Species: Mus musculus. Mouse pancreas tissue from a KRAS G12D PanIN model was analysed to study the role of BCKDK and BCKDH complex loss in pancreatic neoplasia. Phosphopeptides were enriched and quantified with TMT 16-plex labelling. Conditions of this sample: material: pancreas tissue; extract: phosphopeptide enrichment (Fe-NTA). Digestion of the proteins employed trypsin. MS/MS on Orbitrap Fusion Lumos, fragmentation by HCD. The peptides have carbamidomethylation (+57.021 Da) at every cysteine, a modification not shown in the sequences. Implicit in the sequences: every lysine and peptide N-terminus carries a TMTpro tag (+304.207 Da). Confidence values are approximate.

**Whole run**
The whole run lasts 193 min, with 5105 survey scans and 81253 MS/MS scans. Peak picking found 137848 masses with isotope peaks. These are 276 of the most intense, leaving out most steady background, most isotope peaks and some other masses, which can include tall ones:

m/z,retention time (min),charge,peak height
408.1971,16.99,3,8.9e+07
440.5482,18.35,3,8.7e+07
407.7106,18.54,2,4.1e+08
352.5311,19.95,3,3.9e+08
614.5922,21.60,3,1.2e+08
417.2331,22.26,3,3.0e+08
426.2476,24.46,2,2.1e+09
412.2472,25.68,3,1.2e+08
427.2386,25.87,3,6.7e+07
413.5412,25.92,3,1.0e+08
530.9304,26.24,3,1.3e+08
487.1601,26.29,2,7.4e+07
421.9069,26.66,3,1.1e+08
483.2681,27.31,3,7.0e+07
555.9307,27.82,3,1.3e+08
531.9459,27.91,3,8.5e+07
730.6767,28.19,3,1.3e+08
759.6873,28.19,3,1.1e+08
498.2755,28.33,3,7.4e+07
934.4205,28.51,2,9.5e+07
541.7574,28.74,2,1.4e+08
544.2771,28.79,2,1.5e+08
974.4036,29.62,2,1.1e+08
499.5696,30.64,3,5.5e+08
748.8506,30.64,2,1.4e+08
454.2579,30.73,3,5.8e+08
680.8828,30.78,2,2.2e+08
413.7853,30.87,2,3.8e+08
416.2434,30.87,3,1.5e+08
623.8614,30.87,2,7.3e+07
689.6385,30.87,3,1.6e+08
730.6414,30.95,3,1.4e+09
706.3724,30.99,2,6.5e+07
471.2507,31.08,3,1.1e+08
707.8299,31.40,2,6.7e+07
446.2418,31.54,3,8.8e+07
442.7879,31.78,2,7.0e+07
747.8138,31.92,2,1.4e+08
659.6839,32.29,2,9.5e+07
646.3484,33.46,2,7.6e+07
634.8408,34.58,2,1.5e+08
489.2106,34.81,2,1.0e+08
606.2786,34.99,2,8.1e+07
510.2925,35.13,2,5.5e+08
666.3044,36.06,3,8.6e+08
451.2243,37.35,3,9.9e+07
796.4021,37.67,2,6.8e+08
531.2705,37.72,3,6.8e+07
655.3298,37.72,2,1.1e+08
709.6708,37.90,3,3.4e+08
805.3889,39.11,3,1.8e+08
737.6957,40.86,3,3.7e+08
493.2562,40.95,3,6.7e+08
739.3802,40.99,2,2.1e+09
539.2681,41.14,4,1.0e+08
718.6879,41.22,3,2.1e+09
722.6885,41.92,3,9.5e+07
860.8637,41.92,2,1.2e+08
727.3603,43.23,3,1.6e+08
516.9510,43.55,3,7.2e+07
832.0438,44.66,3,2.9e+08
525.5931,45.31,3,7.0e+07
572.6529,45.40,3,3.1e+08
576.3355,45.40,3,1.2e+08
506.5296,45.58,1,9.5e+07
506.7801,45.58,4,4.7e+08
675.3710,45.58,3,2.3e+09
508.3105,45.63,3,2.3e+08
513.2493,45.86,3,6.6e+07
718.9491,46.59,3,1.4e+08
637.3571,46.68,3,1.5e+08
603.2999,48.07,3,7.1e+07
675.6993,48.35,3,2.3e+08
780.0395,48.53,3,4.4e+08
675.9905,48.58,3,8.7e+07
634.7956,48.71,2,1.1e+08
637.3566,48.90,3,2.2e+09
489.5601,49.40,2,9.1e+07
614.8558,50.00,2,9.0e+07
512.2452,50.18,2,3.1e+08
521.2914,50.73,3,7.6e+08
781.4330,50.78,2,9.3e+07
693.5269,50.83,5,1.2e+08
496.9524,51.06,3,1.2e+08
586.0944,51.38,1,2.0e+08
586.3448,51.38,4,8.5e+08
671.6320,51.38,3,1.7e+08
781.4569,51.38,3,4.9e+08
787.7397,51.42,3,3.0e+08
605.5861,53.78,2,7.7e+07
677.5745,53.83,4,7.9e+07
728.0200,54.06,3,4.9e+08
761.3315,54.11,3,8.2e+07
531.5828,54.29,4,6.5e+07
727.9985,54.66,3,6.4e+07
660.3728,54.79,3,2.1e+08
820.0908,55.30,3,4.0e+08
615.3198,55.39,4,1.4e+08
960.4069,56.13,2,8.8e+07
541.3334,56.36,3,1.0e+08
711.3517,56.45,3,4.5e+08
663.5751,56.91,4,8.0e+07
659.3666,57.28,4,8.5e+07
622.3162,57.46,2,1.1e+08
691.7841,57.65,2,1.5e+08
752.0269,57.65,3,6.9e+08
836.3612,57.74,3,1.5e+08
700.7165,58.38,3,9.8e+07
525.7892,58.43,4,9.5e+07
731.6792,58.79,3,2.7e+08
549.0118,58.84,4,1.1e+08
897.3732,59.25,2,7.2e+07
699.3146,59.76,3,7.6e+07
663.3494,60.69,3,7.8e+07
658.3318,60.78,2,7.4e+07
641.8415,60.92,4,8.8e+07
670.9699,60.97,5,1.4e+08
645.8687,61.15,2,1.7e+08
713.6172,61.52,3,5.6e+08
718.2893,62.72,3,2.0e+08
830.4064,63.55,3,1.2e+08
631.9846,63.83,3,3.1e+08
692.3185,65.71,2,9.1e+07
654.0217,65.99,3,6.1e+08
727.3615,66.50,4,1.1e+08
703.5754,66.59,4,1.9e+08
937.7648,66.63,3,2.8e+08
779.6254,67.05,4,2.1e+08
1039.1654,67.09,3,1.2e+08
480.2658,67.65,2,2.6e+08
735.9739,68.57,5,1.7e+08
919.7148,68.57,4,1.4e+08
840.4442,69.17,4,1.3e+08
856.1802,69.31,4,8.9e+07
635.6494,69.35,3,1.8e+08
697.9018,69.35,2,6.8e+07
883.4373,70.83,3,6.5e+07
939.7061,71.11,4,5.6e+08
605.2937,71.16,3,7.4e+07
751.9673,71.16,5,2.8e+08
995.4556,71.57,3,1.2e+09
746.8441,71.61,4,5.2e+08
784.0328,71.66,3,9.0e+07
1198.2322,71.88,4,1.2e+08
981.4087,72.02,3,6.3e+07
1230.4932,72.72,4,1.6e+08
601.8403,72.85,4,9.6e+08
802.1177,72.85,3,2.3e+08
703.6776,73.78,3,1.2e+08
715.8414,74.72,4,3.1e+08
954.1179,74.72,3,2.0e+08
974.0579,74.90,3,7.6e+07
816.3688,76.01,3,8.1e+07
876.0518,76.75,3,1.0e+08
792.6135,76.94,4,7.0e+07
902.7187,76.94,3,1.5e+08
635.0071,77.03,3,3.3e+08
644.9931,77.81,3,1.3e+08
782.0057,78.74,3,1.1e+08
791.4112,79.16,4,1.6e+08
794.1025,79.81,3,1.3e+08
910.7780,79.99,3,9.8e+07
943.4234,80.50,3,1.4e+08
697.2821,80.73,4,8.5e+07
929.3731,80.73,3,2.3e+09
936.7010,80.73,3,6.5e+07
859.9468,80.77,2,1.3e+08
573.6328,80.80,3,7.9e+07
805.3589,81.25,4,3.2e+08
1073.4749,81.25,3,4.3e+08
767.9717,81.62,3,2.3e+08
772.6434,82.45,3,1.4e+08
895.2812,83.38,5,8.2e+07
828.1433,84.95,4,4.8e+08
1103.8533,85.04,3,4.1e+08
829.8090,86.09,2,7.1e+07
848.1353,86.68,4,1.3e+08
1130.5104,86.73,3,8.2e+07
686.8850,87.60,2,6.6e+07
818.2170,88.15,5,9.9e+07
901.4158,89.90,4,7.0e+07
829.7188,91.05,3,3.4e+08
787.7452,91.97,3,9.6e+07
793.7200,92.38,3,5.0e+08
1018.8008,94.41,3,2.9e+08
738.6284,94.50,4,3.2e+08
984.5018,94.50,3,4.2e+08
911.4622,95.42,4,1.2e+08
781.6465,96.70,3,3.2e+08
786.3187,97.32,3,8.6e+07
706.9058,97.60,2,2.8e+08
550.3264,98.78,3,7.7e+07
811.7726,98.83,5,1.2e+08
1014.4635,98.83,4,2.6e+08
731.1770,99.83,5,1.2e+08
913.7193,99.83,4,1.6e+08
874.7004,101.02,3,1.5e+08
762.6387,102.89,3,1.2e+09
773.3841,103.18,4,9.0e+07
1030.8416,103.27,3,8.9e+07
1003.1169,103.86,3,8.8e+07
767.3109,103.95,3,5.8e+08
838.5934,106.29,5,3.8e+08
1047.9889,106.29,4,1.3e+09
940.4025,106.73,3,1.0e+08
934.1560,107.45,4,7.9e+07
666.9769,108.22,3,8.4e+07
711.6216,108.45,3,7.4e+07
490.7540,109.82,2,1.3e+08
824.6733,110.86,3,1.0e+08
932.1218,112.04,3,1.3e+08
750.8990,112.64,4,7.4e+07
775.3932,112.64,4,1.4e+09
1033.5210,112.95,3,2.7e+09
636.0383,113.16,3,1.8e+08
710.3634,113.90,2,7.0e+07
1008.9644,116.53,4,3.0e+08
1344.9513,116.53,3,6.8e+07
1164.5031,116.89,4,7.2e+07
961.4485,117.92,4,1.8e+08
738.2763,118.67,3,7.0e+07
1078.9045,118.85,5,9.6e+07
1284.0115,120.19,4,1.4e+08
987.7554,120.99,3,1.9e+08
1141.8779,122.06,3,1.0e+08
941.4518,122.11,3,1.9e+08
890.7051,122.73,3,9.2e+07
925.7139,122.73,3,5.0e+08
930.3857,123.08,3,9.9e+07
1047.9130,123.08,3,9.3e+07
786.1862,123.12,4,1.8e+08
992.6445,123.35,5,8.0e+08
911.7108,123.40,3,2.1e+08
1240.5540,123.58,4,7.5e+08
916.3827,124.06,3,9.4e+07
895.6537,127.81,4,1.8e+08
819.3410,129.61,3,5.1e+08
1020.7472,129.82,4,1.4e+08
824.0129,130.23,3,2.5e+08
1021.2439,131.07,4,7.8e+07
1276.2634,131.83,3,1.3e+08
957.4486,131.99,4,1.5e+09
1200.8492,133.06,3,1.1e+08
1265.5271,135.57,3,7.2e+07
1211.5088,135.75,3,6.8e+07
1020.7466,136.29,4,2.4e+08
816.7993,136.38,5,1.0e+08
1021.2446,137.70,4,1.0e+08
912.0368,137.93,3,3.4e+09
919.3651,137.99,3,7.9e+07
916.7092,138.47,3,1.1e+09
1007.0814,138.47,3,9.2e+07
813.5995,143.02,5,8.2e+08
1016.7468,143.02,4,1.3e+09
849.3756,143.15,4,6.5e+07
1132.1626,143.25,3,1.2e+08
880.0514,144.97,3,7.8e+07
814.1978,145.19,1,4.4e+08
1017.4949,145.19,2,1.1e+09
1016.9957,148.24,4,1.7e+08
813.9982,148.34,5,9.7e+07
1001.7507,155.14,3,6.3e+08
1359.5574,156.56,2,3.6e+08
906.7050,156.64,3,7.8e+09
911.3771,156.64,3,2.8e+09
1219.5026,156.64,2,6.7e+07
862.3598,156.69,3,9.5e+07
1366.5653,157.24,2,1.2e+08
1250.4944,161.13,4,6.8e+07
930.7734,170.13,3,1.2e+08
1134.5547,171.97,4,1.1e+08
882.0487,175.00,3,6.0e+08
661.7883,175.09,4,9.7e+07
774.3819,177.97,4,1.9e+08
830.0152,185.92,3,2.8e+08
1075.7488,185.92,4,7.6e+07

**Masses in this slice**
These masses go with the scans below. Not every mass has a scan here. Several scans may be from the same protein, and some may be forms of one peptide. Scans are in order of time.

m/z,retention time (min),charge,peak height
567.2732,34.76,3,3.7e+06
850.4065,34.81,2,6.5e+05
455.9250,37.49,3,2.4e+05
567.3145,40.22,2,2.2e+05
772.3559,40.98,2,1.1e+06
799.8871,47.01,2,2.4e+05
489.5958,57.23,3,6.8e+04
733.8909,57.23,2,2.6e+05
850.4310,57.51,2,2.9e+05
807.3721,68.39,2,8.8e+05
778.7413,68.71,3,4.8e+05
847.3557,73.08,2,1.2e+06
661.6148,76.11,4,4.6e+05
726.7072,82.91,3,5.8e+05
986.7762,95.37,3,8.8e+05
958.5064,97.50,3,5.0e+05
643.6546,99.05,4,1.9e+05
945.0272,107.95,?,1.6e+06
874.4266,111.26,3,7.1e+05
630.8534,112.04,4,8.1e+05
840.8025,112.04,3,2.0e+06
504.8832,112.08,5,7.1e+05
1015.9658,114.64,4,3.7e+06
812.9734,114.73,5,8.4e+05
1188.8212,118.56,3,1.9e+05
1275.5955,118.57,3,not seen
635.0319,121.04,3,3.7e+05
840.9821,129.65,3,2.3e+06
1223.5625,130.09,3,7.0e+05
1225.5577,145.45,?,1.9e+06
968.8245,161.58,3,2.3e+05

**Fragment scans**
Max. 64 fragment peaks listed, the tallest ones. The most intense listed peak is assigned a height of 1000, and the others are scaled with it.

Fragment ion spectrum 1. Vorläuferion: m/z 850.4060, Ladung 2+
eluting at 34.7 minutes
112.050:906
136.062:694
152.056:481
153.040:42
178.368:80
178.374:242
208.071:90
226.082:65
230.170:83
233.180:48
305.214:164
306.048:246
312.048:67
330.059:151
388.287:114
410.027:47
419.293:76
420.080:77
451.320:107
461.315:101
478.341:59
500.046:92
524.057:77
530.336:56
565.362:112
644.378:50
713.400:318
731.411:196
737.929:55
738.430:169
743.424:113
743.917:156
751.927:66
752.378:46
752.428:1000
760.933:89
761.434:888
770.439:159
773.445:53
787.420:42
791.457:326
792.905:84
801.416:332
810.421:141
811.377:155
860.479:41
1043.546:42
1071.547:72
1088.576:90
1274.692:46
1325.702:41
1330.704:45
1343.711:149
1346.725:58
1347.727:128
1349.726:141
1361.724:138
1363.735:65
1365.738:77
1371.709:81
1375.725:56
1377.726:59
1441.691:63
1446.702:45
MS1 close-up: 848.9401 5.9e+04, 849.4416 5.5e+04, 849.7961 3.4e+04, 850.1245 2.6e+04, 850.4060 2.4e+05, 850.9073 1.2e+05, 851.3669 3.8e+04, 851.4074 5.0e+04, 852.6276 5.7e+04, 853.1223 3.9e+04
Ranked matches: {"RS(+79.97)NS(+79.97)PENK": "90%"}
Assignments:
parent-H3PO4++: 801.416
y4: 791.457
cleaved tag: 305.214
b4-H3PO4: 811.377
y2: 565.362
y1: 451.320
b1: 461.315
b2-H3PO4: 530.336
y4-H2O: 773.445
b3-H3PO4: 644.378
y5-H3PO4: 860.479

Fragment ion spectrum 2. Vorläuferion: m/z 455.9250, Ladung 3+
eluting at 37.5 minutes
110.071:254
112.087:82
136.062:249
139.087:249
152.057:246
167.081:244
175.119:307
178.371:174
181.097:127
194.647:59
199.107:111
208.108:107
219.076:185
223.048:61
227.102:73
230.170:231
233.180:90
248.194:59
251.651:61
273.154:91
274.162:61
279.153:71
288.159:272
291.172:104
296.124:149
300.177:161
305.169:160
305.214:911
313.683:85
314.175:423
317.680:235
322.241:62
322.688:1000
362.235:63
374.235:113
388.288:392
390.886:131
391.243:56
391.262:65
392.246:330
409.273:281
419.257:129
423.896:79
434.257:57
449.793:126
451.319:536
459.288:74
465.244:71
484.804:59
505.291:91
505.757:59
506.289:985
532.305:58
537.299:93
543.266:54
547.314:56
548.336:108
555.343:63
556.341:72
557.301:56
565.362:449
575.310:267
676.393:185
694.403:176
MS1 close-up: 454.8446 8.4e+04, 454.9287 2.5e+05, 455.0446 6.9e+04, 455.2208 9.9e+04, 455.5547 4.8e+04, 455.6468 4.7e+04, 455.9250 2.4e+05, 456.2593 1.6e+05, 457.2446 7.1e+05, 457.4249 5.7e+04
Ranked matches: {"SNS(-18.01)PENK": "90%"}
Assignments:
b2: 506.289
cleaved tag: 305.214
y1: 451.319
y2: 565.362
b1: 392.246
b3: 575.310
y3-H2O: 676.393
y3: 694.403
internal S(-18.01)PE: 296.124
y2-NH3: 548.336
b3-H2O: 557.301
a3: 547.314

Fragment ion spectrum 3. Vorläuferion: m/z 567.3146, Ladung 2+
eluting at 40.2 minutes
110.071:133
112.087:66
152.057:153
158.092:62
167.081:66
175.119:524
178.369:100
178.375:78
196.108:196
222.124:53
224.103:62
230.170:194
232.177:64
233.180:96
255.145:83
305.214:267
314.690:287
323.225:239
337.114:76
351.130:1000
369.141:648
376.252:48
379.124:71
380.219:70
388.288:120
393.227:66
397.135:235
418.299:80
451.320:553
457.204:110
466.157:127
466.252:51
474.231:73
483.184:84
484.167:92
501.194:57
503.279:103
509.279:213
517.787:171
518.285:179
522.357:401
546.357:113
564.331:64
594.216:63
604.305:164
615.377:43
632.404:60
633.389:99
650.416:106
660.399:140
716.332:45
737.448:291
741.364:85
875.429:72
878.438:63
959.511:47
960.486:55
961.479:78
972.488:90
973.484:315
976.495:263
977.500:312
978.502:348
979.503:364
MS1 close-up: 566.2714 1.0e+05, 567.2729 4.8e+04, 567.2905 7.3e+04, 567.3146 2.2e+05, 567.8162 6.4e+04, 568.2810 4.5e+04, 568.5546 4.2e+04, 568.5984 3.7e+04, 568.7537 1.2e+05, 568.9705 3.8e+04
Ranked matches: {"LQNPSDR": "90%"}
Assignments:
y1: 175.119
cleaved tag: 305.214
b3: 660.399
b2: 546.357
y4-NH3: 457.204
b1: 418.299
y4: 474.231
Imm-R-NH3: 112.087
y1-NH3: 158.092
a3: 632.404
b6: 959.511
y6: 716.332

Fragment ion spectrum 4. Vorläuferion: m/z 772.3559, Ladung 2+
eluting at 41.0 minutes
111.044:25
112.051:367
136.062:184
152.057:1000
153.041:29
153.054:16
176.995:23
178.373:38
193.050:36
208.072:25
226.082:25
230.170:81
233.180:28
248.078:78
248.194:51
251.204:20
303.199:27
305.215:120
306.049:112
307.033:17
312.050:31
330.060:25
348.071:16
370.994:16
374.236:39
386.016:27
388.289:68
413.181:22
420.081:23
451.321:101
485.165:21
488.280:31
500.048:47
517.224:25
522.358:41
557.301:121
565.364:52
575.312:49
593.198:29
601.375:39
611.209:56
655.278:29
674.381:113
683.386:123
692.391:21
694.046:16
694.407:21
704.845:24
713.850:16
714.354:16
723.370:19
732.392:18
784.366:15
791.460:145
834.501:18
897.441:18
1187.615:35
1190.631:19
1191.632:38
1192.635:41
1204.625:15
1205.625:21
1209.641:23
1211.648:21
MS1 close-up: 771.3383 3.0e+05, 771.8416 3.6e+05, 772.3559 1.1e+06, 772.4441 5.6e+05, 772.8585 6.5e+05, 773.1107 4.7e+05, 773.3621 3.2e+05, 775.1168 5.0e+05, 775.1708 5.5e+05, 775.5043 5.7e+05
Against scan 1, this peptide measures about 156.10 Da lighter. Recurring here: that scan's y1, y2 and y4.
Ranked matches: {"S(+79.97)NS(+79.97)PENK": "90%"}
Assignments:
y4: 791.460
cleaved tag: 305.215
y1: 451.321
y2: 565.364
b2-H3PO4: 488.280
b3-H3PO4: 655.278
y3: 694.407
parent-H3PO4++: 723.370

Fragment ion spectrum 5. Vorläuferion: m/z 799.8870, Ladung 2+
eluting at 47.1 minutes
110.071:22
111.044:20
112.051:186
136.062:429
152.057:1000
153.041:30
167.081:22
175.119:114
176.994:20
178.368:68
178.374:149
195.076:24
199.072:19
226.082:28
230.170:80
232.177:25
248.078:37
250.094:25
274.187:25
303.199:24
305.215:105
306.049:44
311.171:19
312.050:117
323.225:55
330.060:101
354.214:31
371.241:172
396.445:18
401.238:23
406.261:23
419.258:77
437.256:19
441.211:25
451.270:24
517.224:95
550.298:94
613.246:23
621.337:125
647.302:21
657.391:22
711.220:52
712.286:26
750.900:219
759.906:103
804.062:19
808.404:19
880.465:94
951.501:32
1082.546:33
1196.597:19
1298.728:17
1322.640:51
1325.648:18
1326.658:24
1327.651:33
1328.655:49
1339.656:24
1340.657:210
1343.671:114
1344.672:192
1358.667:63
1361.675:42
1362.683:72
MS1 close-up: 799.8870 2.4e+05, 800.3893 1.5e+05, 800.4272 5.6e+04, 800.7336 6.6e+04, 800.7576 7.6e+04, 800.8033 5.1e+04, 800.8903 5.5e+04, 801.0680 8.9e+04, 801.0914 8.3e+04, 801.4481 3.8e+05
Ranked matches: {"NMAPSQQS(+79.97)PVR": "80%", "NMAPS(+79.97)QQSPVR": "15%"}
The peaks do not settle the modification site.
Assignments (first sequence):
parent-H3PO4++: 750.900
y3: 371.241
b3: 621.337
y1: 175.119
cleaved tag: 305.215
y8-H3PO4: 880.465
b2: 550.298
b1: 419.258
y10-H3PO4: 1082.546
y9-H3PO4: 951.501
y3-NH3: 354.214
internal PSQQ: 441.211
y2: 274.187

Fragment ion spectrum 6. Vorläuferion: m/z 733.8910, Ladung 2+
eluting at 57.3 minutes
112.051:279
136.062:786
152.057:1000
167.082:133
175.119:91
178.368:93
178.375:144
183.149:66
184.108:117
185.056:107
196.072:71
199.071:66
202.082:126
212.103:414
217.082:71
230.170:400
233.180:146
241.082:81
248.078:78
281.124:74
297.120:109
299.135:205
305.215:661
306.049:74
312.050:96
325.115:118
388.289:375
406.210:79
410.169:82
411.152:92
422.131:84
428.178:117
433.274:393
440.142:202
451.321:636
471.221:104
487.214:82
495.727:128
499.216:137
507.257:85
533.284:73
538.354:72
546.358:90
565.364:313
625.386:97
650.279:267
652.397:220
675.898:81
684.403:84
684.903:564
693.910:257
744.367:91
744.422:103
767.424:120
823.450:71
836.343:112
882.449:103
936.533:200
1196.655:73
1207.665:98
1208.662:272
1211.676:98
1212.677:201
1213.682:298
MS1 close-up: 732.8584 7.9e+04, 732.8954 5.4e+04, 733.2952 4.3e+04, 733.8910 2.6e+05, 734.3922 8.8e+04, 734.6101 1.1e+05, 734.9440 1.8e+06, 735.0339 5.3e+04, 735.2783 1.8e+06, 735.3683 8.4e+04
Ranked matches: {"QLS(+79.97)ESSK": "95%"}
Assignments:
cleaved tag: 305.215
y1: 451.321
parent-H3PO4++: 684.903
b1: 433.274
y6-H3PO4: 936.533
b4-H3PO4: 744.422
y3: 625.386
b2: 546.358
y2: 538.354
y5-H3PO4: 823.450

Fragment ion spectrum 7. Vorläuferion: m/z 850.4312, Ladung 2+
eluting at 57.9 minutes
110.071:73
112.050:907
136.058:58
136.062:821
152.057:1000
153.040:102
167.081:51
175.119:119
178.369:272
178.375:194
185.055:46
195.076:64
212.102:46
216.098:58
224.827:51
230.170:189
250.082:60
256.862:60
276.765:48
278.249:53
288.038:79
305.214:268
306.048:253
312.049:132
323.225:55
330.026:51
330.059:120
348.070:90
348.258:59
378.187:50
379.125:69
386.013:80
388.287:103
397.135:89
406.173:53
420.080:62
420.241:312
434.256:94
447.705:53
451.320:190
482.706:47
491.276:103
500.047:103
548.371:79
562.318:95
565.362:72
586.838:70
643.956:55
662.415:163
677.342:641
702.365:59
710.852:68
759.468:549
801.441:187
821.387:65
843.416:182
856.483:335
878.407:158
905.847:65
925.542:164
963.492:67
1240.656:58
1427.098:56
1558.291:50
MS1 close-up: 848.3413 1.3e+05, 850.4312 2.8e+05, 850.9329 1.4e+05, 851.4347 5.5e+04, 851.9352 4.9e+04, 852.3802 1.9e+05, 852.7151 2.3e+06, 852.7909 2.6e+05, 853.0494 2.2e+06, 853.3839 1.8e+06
Ranked matches: {"DAADPS(+79.97)PPNK": "99%"}
Assignments:
b4: 677.342
y4: 759.468
b1: 420.241
cleaved tag: 305.214
y1: 451.320
parent-H3PO4++: 801.441
b6-H3PO4: 843.416
y6-H3PO4: 925.542
y3: 662.415
b2: 491.276
b3: 562.318
y2: 565.362

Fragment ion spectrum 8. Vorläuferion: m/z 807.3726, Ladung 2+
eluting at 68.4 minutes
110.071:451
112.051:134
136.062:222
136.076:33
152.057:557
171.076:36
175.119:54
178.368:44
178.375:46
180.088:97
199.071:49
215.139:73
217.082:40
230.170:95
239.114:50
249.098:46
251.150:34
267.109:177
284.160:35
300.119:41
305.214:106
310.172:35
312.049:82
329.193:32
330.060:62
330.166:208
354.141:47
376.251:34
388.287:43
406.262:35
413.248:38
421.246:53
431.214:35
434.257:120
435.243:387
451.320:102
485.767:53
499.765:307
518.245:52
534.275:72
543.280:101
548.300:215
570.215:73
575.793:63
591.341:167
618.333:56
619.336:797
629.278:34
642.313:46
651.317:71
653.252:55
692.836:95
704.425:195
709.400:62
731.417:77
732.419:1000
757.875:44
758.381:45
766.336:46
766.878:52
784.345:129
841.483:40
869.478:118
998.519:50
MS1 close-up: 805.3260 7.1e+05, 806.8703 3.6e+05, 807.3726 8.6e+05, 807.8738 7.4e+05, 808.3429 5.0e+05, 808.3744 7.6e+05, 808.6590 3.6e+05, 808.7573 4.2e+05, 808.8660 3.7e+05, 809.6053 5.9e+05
Ranked matches: {"ENAIHESTDT(+79.97)L": "40%", "ENAIHES(+79.97)TDTL": "30%", "ENAIHEST(+79.97)DTL": "25%"}
The peaks do not settle the modification site.
Assignments (first sequence):
b4: 732.419
b3: 619.336
Imm-H: 110.071
b5++: 435.243
b6++: 499.765
b2: 548.300
y3-H3PO4: 330.166
a4: 704.425
internal HE: 267.109
a3: 591.341
y7-H3PO4: 784.345
b1: 434.257
b5: 869.478
cleaved tag: 305.214
b7++: 543.280
b10-H3PO4++: 692.836
y2-H3PO4: 215.139
b7-H2O++: 534.275
b9++: 651.317
y5-H3PO4: 518.245
internal HE-CO: 239.114
b6: 998.519
internal ES-H2O: 199.071
internal HES: 354.141
b9-H2O++: 642.313
internal HE-H2O: 249.098
parent-H3PO4++: 758.381
a5: 841.483
internal ES: 217.082
a1: 406.262
y4-H3PO4: 431.214
internal IH: 251.150

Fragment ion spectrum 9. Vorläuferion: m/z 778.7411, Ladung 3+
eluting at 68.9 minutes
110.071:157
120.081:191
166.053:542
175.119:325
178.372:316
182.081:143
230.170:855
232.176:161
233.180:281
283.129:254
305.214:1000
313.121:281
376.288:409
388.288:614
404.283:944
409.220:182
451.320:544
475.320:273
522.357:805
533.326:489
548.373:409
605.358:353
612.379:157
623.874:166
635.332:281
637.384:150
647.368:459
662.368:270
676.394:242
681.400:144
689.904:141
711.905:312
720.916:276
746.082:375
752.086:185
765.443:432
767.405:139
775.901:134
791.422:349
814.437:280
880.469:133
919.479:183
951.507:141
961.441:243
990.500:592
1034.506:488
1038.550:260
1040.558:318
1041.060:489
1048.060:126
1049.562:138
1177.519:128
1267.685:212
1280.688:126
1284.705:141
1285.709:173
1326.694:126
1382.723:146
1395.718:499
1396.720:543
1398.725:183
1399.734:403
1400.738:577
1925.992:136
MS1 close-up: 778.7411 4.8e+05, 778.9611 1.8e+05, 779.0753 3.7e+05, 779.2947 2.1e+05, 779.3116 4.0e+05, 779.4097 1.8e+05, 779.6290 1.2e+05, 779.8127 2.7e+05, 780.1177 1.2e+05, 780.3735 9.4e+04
Ranked matches: {"VAHSDKPGS(+79.97)TSAVSFR": "95%"}
Assignments:
cleaved tag: 305.214
b1: 404.283
y10-H3PO4: 990.500
a1: 376.288
parent-H3PO4+++: 746.082
y1: 175.119
y11-H3PO4++: 711.905
b5: 814.437
b2: 475.320
Imm-F: 120.081
y3: 409.220
b6++: 623.874
Imm-H: 110.071
b3: 612.379
b4-H2O: 681.400
y7: 767.405
b13: 1925.992
b9-NH3++: 775.901

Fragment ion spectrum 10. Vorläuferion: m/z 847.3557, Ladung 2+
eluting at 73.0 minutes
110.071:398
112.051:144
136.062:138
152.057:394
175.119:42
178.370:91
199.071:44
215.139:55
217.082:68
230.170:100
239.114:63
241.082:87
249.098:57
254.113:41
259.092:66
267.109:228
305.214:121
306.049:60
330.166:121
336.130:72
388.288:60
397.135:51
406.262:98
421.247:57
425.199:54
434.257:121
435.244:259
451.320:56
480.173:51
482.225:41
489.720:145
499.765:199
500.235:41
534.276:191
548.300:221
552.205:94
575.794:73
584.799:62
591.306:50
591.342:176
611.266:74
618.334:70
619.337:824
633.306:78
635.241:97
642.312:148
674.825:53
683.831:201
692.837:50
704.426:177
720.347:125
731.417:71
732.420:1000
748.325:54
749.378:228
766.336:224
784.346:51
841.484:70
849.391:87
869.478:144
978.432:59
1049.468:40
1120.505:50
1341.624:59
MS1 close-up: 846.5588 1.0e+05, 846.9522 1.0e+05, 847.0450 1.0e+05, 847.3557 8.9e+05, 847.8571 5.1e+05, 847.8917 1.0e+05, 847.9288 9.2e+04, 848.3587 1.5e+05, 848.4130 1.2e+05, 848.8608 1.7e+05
Ranked matches: {"ENAIHES(+79.97)TDT(+79.97)L": "95%"}
Assignments:
b4: 732.420
b3: 619.337
Imm-H: 110.071
b5++: 435.244
internal HE: 267.109
b2: 548.300
b6++: 499.765
b7-H3PO4++: 534.276
a4: 704.426
a3: 591.342
b9-H3PO4++: 642.312
b5: 869.478
cleaved tag: 305.214
b1: 434.257
y3-H3PO4: 330.166
a1: 406.262
a5: 841.484
internal TD: 217.082
internal HE-CO: 239.114
b8-H3PO4++: 584.799
internal HE-H2O: 249.098
y2-H3PO4: 215.139
internal TD-H2O: 199.071

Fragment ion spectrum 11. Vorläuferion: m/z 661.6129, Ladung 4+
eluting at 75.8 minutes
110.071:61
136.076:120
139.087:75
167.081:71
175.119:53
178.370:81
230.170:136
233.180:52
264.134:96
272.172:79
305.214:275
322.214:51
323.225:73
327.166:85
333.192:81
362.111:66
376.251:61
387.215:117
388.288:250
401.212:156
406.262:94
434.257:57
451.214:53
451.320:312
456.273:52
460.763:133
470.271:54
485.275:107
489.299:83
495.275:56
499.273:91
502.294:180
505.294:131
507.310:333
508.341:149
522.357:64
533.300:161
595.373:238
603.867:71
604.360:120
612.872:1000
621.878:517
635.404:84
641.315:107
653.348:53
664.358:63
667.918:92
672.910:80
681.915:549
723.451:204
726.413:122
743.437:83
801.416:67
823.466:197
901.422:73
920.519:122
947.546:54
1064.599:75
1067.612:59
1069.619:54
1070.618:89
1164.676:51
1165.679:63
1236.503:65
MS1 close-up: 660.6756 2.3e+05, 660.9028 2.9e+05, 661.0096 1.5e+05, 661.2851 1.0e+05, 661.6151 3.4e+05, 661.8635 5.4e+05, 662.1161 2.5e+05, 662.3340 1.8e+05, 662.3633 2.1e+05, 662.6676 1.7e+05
Ranked matches: {"TTPPTQKPPS(+79.97)PPMSGK": "99%"}
Assignments:
b7++: 681.915
b2: 507.310
y1: 451.320
cleaved tag: 305.214
y3: 595.373
y5: 823.466
y2: 508.341
y6++: 460.763
y6: 920.519
y4: 726.413
b3: 604.360
y9++: 641.315
b1: 406.262
internal PTQ: 327.166
b2-H2O: 489.299
b7-H2O++: 672.910
internal PPS(+79.97): 362.111
y7-H3PO4++: 495.275

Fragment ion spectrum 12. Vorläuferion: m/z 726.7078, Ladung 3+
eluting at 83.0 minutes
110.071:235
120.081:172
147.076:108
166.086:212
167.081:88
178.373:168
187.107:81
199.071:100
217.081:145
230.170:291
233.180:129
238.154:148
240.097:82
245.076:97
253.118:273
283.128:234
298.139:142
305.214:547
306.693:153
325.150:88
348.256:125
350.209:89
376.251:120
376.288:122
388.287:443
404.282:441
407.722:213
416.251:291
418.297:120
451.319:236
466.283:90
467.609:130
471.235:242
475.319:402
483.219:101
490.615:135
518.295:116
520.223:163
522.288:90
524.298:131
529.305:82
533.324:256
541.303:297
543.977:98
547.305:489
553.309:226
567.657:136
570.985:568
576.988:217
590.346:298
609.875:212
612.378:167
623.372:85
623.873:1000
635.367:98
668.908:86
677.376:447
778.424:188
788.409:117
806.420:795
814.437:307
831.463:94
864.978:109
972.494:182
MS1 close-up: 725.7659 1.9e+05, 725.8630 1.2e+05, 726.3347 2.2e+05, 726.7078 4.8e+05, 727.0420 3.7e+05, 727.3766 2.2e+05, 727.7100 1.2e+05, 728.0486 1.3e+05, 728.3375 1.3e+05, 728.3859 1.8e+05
Ranked matches: {"VAHSDKPGSTS(+79.97)AVSF": "40%", "VAHSDKPGS(+79.97)TSAVSF": "40%", "VAHSDKPGST(+79.97)SAVSF": "20%"}
The peaks do not settle the modification site.
Assignments (first sequence):
b6++: 623.873
cleaved tag: 305.214
b1: 404.282
b2: 475.319
b5: 814.437
y2: 253.118
Imm-H: 110.071
b5++: 407.722
y1: 166.086
Imm-F: 120.081
b3: 612.378
b3++: 306.693
a1: 376.288
b12-H3PO4++: 864.978
internal SDK: 635.367
b4++: 350.209

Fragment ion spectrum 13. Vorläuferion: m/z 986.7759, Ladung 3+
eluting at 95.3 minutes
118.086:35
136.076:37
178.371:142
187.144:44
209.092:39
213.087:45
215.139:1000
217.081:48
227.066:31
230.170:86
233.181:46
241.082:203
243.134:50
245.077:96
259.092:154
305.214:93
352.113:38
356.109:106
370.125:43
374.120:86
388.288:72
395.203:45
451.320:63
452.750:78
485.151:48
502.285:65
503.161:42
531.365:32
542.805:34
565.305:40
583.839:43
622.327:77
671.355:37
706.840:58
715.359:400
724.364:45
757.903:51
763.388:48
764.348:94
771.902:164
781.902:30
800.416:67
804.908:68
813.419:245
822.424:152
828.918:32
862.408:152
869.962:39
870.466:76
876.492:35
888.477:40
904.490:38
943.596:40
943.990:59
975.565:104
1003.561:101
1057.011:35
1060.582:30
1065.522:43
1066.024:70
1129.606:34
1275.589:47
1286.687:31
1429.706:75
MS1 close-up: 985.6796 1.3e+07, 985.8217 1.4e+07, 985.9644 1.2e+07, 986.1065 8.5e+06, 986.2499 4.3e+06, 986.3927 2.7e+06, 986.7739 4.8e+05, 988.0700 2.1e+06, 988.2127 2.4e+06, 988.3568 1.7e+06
Ranked matches: {"RGNNSAVGS(+79.97)NADLTIEEDEEEEPV": "99%"}
Assignments:
y2: 215.139
b12-H3PO4++: 715.359
internal EE-H2O: 241.082
b13-H3PO4++: 771.902
internal EE: 259.092
b14-H2O++: 862.408
b14-H3PO4++: 822.424
internal EED-H2O: 356.109
a7: 975.565
b7: 1003.561
internal ED: 245.077
b12++: 764.348
cleaved tag: 305.214
internal EED: 374.120
b6++: 452.750
b10-H3PO4++: 622.327
b12-H3PO4: 1429.706
b18-H3PO4++ isotope: 1066.024
b7++: 502.285
b11++: 706.840
internal IE: 243.134
internal ED-CO: 217.081
b18-H3PO4++: 1065.522
internal EEDE: 503.161
b9-H3PO4++: 565.305
b6: 904.490
a6: 876.492
y1: 118.086
b9-H3PO4: 1129.606
internal ED-H2O: 227.066
b8: 1060.582

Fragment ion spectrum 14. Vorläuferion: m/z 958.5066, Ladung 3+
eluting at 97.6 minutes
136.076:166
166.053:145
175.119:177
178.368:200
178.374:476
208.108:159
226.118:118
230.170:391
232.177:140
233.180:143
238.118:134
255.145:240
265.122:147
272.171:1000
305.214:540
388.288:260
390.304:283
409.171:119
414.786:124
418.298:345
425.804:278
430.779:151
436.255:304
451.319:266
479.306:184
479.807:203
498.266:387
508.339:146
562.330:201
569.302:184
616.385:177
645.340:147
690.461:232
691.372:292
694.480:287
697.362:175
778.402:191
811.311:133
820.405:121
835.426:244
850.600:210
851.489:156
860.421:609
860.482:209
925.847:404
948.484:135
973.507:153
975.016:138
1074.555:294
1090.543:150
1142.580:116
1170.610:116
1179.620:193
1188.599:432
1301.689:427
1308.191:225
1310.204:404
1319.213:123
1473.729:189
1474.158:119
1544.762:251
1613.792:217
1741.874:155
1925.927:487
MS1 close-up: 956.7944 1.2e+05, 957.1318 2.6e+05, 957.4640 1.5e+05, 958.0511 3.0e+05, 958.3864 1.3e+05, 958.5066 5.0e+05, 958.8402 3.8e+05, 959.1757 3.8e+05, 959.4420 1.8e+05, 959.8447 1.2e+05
Ranked matches: {"IKPSQS(+79.97)AGDINTIYQAPEPR": "80%", "IKPS(+79.97)QSAGDINTIYQAPEPR": "20%"}
The peaks do not settle the modification site.
Assignments (first sequence):
y2: 272.171
y7: 860.421
cleaved tag: 305.214
y18-H3PO4: 1925.927
y10: 1188.599
y11: 1301.689
parent-H3PO4+++: 925.847
y4: 498.266
b1: 418.298
y9: 1074.555
a1: 390.304
b2++: 425.804
y14: 1544.762
y2-NH3: 255.145
y15-H3PO4: 1613.792
b2: 850.600
b16-H2O++: 1179.620
b9-NH3++: 778.402
y13: 1473.729
y5: 569.302
b6-H3PO4++: 616.385
y1: 175.119
y6: 697.362
Imm-Y: 136.076
b11-H3PO4++: 851.489
y8: 973.507

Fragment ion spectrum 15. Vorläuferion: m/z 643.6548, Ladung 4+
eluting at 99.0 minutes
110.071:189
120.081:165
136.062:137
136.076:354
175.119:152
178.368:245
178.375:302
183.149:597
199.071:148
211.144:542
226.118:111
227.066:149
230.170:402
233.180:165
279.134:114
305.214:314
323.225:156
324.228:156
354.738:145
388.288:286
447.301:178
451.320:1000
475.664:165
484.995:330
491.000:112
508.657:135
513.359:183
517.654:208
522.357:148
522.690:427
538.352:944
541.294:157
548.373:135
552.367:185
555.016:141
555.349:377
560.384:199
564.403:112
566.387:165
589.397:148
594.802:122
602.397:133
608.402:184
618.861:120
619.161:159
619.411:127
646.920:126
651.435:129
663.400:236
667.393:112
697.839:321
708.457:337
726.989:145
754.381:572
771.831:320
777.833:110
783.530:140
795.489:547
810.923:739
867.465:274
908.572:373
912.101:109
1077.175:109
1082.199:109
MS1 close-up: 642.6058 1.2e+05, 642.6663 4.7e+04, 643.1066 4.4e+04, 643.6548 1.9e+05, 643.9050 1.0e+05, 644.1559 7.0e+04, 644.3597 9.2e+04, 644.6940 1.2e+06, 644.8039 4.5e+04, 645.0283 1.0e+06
Ranked matches: {"KKS(+79.97)TIIISGISK": "60%", "KKST(+79.97)IIISGISK": "40%"}
The peaks do not settle the modification site.
Assignments (first sequence):
y1: 451.320
y2: 538.352
y5: 795.489
b6+++: 555.349
y6: 908.572
y4: 708.457
cleaved tag: 305.214
b5+++: 517.654
parent-H3PO4++++: 619.161
b5-H3PO4++: 726.989
b6-H3PO4++: 783.530
y3: 651.435
parent-H3PO4++++ isotope: 619.411
b9-H3PO4++: 912.101

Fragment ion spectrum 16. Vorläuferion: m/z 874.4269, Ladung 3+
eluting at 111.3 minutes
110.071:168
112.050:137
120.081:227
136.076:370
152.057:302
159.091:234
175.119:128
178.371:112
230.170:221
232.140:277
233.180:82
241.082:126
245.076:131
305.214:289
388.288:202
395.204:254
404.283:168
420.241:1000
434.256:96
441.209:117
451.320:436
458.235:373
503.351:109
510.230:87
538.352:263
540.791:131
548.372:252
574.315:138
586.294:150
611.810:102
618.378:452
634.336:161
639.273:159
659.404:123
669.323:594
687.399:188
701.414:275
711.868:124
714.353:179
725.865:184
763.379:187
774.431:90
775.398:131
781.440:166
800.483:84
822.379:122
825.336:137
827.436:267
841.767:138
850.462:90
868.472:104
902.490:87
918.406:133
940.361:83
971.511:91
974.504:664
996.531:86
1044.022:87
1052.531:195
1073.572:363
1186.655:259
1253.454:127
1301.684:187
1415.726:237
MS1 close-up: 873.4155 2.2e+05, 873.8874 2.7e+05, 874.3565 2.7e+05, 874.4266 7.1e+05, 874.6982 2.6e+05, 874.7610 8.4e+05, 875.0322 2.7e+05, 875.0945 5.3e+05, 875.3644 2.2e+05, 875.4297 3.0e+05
Ranked matches: {"DPGLSQS(+79.97)HNDLVFLQQPEGR": "99%"}
Assignments:
b1: 420.241
y8: 974.504
b10-H3PO4++: 669.323
y4: 458.235
y9: 1073.572
cleaved tag: 305.214
y2: 232.140
y7: 827.436
y10: 1186.655
y12: 1415.726
Imm-F: 120.081
y19-H3PO4++: 1052.531
b4: 687.399
y11: 1301.684
b11-H3PO4++: 725.865
y6: 714.353
Imm-H: 110.071
y5: 586.294
parent-H3PO4+++: 841.767
b3: 574.315
b12-H3PO4++: 775.398
y1: 175.119
a4: 659.404
y4-NH3: 441.209
b9-H3PO4++: 611.810
b7-H3PO4: 971.511
b5: 774.431
b6: 902.490

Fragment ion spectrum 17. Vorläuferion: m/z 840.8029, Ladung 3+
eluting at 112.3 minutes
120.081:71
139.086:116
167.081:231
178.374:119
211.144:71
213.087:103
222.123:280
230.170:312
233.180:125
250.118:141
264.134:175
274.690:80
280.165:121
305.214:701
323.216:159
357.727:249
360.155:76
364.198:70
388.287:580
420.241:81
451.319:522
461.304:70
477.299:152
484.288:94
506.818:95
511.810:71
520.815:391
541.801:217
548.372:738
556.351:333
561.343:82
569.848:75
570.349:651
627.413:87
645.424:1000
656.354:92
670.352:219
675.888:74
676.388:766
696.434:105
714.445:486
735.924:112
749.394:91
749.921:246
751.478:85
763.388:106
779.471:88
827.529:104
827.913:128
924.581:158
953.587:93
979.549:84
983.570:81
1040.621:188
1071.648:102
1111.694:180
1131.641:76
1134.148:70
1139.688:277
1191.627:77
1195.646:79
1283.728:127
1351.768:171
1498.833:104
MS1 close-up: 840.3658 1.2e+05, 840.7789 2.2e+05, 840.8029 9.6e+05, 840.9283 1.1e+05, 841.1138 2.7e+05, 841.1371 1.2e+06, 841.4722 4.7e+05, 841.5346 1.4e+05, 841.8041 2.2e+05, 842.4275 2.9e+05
Ranked matches: {"SKESVPDFPLS(+79.97)PPK": "99%"}
Assignments:
y3: 645.424
b7++: 676.388
y2: 548.372
cleaved tag: 305.214
b5++: 570.349
y1: 451.319
y4-H3PO4: 714.445
b4++: 520.815
b5: 1139.688
y4-H3PO4++: 357.727
b8++: 749.921
b4: 1040.621
a5: 1111.694
b7: 1351.768
y3++: 323.216
y6-H3PO4: 924.581
b3++: 477.299
y9-H3PO4: 1283.728
b8: 1498.833
y5-H3PO4: 827.529
internal PD: 213.087
y7-H3PO4: 1071.648
b3: 953.587
y3-H2O: 627.413
b5-H2O++: 561.343
y2++: 274.690
internal PDF: 360.155
Imm-F: 120.081
b4-H2O++: 511.810
internal PL: 211.144

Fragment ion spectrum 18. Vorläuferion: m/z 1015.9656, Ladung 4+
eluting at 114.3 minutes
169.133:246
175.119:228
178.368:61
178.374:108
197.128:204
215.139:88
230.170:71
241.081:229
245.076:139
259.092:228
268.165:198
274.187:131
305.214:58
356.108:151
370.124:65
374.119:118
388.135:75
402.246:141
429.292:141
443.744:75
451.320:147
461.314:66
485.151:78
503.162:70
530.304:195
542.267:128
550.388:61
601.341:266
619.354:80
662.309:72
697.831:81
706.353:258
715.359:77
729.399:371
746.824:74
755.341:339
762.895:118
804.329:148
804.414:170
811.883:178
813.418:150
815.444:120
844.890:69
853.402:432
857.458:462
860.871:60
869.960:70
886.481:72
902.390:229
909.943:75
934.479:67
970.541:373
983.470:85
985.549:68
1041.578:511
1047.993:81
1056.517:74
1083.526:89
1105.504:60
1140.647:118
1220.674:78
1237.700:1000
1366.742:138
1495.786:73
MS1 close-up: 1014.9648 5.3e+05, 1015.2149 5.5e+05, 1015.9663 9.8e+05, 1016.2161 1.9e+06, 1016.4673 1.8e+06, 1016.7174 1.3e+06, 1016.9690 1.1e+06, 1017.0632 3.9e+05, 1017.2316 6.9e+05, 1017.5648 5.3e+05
Ranked matches: {"RGNNS(+79.97)AVGS(+79.97)NADLTIEEDEEEEPVALQQAQQVR": "99%"}
Assignments:
y11: 1237.700
y9: 1041.578
y7: 857.458
y8: 970.541
y6: 729.399
b12-H3PO4++: 755.341
y5: 601.341
internal PV-CO: 169.133
internal EE-H2O: 241.081
b14-H2O++: 902.390
internal EE: 259.092
y1: 175.119
internal PV: 197.128
internal PVA: 268.165
y4: 530.304
b13-H3PO4++: 811.883
internal EED-H2O: 356.108
b12++: 804.329
y3: 402.246
internal ED: 245.076
y12: 1366.742
y2: 274.187
b7++: 542.267
b5-H3PO4: 815.444
y10: 1140.647
internal EED: 374.119
b7: 1083.526
internal LT: 215.139
b16-H3PO4++: 983.470
b11-H3PO4++: 697.831
b17-H3PO4++: 1047.993
y11++: 619.354
y11-NH3: 1220.674
b6-H3PO4++: 443.744
internal EEE: 388.135
y13: 1495.786
b10-H3PO4++: 662.309
b6-H3PO4: 886.481
internal EEDE: 503.162
b7-H3PO4: 985.549
b1: 461.314
internal EEE-H2O: 370.124
b18-H3PO4++: 1105.504
b13++: 860.871
cleaved tag: 305.214

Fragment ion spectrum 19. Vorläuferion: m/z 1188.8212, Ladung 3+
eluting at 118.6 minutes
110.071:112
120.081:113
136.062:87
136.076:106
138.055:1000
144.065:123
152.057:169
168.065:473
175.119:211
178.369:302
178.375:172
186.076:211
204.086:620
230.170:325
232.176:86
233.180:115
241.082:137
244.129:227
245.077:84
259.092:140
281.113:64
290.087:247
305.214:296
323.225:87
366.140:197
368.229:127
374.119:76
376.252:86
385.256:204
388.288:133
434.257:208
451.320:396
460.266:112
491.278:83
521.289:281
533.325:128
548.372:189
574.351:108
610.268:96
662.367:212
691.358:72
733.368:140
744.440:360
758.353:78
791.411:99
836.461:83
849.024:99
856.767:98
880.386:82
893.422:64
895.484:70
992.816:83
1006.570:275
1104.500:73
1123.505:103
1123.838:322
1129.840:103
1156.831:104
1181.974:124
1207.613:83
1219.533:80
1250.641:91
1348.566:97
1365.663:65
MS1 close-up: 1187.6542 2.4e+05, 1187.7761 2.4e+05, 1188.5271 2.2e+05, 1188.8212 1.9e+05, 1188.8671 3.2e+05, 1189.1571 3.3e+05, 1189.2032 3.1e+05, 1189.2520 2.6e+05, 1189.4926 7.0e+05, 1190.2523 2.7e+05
Ranked matches: {"ADEAT(+79.97)AGGSRS(+79.97)EDEDEDDEDYVPYVPLR": "40%", "ADEAT(+79.97)AGGS(+79.97)RSEDEDEDDEDYVPYVPLR": "40%", "ADEATAGGS(+79.97)RS(+79.97)EDEDEDDEDYVPYVPLR": "5%"}
The peaks do not settle the modification site.
Assignments (first sequence):
y6: 744.440
cleaved tag: 305.214
y8: 1006.570
y1: 175.119
y3: 385.256
y3-NH3: 368.229
Imm-Y: 136.076
y10: 1250.641
b1: 376.252
b2: 491.278
b4: 691.358
y11: 1365.663

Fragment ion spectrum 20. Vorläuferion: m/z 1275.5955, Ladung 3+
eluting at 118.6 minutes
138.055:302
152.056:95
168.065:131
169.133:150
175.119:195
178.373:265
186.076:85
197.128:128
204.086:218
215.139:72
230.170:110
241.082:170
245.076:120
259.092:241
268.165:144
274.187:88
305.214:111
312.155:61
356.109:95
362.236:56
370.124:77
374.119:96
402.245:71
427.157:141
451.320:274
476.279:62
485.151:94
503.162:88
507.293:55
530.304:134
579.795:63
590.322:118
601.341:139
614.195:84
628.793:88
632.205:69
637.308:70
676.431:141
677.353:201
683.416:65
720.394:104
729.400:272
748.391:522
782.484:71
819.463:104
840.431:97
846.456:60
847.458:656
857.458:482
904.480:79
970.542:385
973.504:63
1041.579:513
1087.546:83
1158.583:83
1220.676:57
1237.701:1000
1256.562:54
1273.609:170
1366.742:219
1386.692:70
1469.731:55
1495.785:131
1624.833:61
Against scan 18, this peptide measures about 236.07 Da lighter. The peaks in common include scan 18's y5, y6, y7, y8, y9, y11, y12 and y13. Moved by the same mass: that scan's b7 to 847.458 (b6 here).
Ranked matches: {"GNNSAVGS(+79.97)NADLTIEEDEEEEPVALQQAQQVR": "99%"}
Assignments:
y11: 1237.701
b6: 847.458
b5: 748.391
y9: 1041.579
y7: 857.458
y8: 970.542
y6: 729.400
internal EE: 259.092
y12: 1366.742
b4: 677.353
y1: 175.119
internal EE-H2O: 241.082
b11-H3PO4: 1273.609
internal PV-CO: 169.133
internal PVA: 268.165
y5: 601.341
y4: 530.304
y13: 1495.785
internal PV: 197.128
internal ED: 245.076
b3: 590.322
cleaved tag: 305.214
a6: 819.463
a5: 720.394
y7-NH3: 840.431
internal EED: 374.119
internal EED-H2O: 356.109
internal EEDE: 503.162
y2: 274.187
b9-H3PO4: 1087.546
b10-H3PO4: 1158.583
b7: 904.480
internal LT: 215.139
y3: 402.245
b12-H3PO4: 1386.692
b8-H3PO4: 973.504
b2: 476.279
y14: 1624.833
y11-NH3: 1220.676
b1: 362.236
b10: 1256.562

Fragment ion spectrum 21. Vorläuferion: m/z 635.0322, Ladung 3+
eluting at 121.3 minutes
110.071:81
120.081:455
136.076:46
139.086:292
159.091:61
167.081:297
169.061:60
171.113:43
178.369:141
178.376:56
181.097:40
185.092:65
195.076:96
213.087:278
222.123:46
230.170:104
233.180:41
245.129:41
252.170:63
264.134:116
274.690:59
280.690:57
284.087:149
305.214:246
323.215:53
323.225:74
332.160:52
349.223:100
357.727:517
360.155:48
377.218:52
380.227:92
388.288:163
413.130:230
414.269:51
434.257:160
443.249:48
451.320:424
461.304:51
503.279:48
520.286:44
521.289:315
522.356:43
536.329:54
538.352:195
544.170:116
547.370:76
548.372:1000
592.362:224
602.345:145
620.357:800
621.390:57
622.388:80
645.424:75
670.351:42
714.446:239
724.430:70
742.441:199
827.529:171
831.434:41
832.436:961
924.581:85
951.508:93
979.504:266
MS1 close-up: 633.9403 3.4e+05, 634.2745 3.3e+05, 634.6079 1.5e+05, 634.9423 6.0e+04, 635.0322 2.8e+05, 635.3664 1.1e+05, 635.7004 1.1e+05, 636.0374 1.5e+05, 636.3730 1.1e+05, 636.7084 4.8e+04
Relative to scan 17, the neutral mass is about 617.31 Da lighter. The peaks in common include that scan's y1, y2, y2++, y3 and y3++.
Ranked matches: {"ESVPDFPLS(-18.01)PPK": "90%"}
Assignments:
y2: 548.372
b5: 832.436
b3: 620.357
y4++: 357.727
Imm-F: 120.081
y1: 451.320
b2: 521.289
internal S(-18.01)P: 167.081
internal S(-18.01)P-CO: 139.086
internal PD: 213.087
b6: 979.504
cleaved tag: 305.214
y4: 714.446
a3: 592.362
y5: 827.529
b1: 434.257
b3-H2O: 602.345
internal S(-18.01)PP: 264.134
a6: 951.508
y6: 924.581
y3: 645.424
internal PD-CO: 185.092
y2++: 274.690
y7++: 536.329
y3++: 323.215
internal PLS(-18.01)P: 377.218
y5++: 414.269
b2-H2O: 503.279
internal PDF: 360.155
internal FP: 245.129

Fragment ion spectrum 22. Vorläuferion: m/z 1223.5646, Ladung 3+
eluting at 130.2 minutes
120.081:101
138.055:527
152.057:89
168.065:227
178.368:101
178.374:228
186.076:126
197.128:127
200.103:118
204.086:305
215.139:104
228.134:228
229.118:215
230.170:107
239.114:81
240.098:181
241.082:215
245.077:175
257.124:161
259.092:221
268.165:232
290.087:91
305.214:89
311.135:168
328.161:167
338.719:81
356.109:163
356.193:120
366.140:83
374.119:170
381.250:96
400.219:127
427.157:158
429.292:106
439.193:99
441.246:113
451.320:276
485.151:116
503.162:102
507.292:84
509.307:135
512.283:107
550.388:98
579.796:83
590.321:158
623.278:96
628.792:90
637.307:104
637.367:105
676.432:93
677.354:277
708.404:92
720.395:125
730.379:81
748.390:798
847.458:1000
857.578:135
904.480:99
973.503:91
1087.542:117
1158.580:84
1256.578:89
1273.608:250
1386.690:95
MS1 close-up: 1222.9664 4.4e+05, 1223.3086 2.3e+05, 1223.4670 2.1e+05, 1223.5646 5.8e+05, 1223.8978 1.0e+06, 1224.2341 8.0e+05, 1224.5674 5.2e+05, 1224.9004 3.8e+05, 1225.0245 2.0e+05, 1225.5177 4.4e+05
Relative to scan 20, this peptide measures about 156.09 Da lighter. The peaks in common include that scan's b3, b4, b5, b6 and b7.
Ranked matches: {"GNNSAVGS(+79.97)NADLTIEEDEEEEPVALQQAQQV": "90%"}
Assignments:
b6: 847.458
b5: 748.390
b4: 677.354
b11-H3PO4: 1273.608
internal PVA: 268.165
y2-H2O: 228.134
y2-NH3: 229.118
internal EED: 374.119
internal QQA: 328.161
internal EED-H2O: 356.109
b3: 590.321
internal PVALQ: 509.307
a5: 720.395
y3-H2O: 356.193
b9-H3PO4: 1087.542
internal ALQQ: 441.246
internal PVALQQ: 637.367
internal EEDE: 503.162
b7: 904.480
internal PVAL: 381.250
b12-H3PO4: 1386.690
b8-H3PO4: 973.503
cleaved tag: 305.214
b10-H3PO4: 1158.580
b5-H2O: 730.379

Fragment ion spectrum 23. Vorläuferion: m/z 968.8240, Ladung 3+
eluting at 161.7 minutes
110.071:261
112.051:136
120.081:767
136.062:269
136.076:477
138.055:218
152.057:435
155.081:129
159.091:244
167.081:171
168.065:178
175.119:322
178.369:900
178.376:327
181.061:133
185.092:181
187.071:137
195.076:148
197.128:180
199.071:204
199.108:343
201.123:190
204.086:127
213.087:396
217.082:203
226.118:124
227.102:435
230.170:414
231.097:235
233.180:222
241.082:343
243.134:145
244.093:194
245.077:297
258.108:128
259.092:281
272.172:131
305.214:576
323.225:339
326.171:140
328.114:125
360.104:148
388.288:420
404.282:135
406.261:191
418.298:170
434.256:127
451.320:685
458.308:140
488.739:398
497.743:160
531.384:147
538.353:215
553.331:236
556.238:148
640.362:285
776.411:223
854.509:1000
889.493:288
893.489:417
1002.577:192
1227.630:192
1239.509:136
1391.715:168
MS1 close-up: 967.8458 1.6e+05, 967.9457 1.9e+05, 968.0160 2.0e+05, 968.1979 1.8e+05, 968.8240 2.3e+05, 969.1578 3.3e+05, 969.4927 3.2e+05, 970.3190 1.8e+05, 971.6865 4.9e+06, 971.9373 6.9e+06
Ranked matches: {"TFSS(+79.97)SDTELLVLNGSDPVAEVAIR": "45%", "TFSSS(+79.97)DTELLVLNGSDPVAEVAIR": "40%", "TFSSSDT(+79.97)ELLVLNGSDPVAEVAIR": "5%"}
The peaks do not settle the modification site.
Assignments (first sequence):
y8: 854.509
Imm-F: 120.081
cleaved tag: 305.214
y1: 175.119
y17-NH3++: 889.493
b3: 640.362
b2: 553.331
y12: 1227.630
b1: 406.261
y4: 458.308
b8: 1239.509

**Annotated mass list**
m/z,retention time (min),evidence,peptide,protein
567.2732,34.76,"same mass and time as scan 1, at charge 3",RS(+79.97)NS(+79.97)PENK,Wac
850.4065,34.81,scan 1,RS(+79.97)NS(+79.97)PENK,Wac
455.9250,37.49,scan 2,SNS(-18.01)PENK,Wac
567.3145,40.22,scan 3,LQNPSDR,Vapa
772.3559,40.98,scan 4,S(+79.97)NS(+79.97)PENK,Wac
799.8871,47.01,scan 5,NMAPSQQS(+79.97)PVR (site uncertain),Abi2
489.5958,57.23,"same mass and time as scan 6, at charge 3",QLS(+79.97)ESSK,C2cd2
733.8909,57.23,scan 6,QLS(+79.97)ESSK,C2cd2
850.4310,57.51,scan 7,DAADPS(+79.97)PPNK,Wac
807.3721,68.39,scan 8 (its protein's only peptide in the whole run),ENAIHESTDT(+79.97)L (site uncertain),P2ry14 (rests on one peptide)
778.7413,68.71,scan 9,VAHSDKPGS(+79.97)TSAVSFR,Vapa
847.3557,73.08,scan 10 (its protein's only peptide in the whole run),ENAIHES(+79.97)TDT(+79.97)L,P2ry14 (rests on one peptide)
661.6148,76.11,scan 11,TTPPTQKPPS(+79.97)PPMSGK,Abi2
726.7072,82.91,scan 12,VAHSDKPGSTS(+79.97)AVSF (site uncertain),Vapa
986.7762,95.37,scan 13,RGNNSAVGS(+79.97)NADLTIEEDEEEEPV,Cavin2
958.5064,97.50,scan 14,IKPSQS(+79.97)AGDINTIYQAPEPR (site uncertain),Map3k3
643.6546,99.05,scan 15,KKS(+79.97)TIIISGISK (site uncertain),C2cd2
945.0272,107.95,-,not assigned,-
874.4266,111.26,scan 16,DPGLSQS(+79.97)HNDLVFLQQPEGR,C2cd2
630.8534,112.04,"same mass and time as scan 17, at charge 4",SKESVPDFPLS(+79.97)PPK,Stmn1
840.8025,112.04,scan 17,SKESVPDFPLS(+79.97)PPK,Stmn1
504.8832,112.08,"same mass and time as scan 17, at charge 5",SKESVPDFPLS(+79.97)PPK,Stmn1
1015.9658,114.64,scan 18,RGNNS(+79.97)AVGS(+79.97)NADLTIEEDEEEEPVALQQAQQVR,Cavin2
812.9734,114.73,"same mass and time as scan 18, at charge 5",RGNNS(+79.97)AVGS(+79.97)NADLTIEEDEEEEPVALQQAQQVR,Cavin2
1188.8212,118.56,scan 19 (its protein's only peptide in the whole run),ADEAT(+79.97)AGGSRS(+79.97)EDEDEDDEDYVPYVPLR (site uncertain),Ddx41 (rests on one peptide)
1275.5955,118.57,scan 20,GNNSAVGS(+79.97)NADLTIEEDEEEEPVALQQAQQVR,Cavin2
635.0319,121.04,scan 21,ESVPDFPLS(-18.01)PPK,Stmn1
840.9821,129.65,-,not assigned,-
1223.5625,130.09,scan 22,GNNSAVGS(+79.97)NADLTIEEDEEEEPVALQQAQQV,Cavin2
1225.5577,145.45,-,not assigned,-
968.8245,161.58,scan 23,TFSS(+79.97)SDTELLVLNGSDPVAEVAIR (site uncertain),C2cd2

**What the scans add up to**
- Scans 1, 2, 4 and 7: 3 peptides of WW domain-containing adapter protein with coiled-coil (Wac, Q924H7). These scans cover residues 48-57 and 61-68 of its 646 residues.
- Scans 3, 9 and 12: 3 peptides of Vesicle-associated membrane protein-associated protein A (Vapa, Q9WV55). These scans cover residues 39-45 and 206-221 of its 249 residues.
- Scans 5 and 11: 2 peptides of Abl interactor 2 (Abi2, P62484). These scans cover residues 168-183 and 214-224 of its 446 residues.
- Scans 6, 15, 16 and 23: 4 peptides of C2 domain-containing protein 2 (C2cd2, E9Q3C1). These scans cover residues 466-496, 504-515 and 643-662 of its 696 residues.
- Scans 13, 18, 20 and 22: 4 peptides of Caveolae-associated protein 2 (Cavin2, Q63918). These scans cover residues 355-387 of its 418 residues.
- Scans 17 and 21: 2 peptides of Stathmin (Stmn1, P54227). These scans cover residues 28-41 of its 149 residues.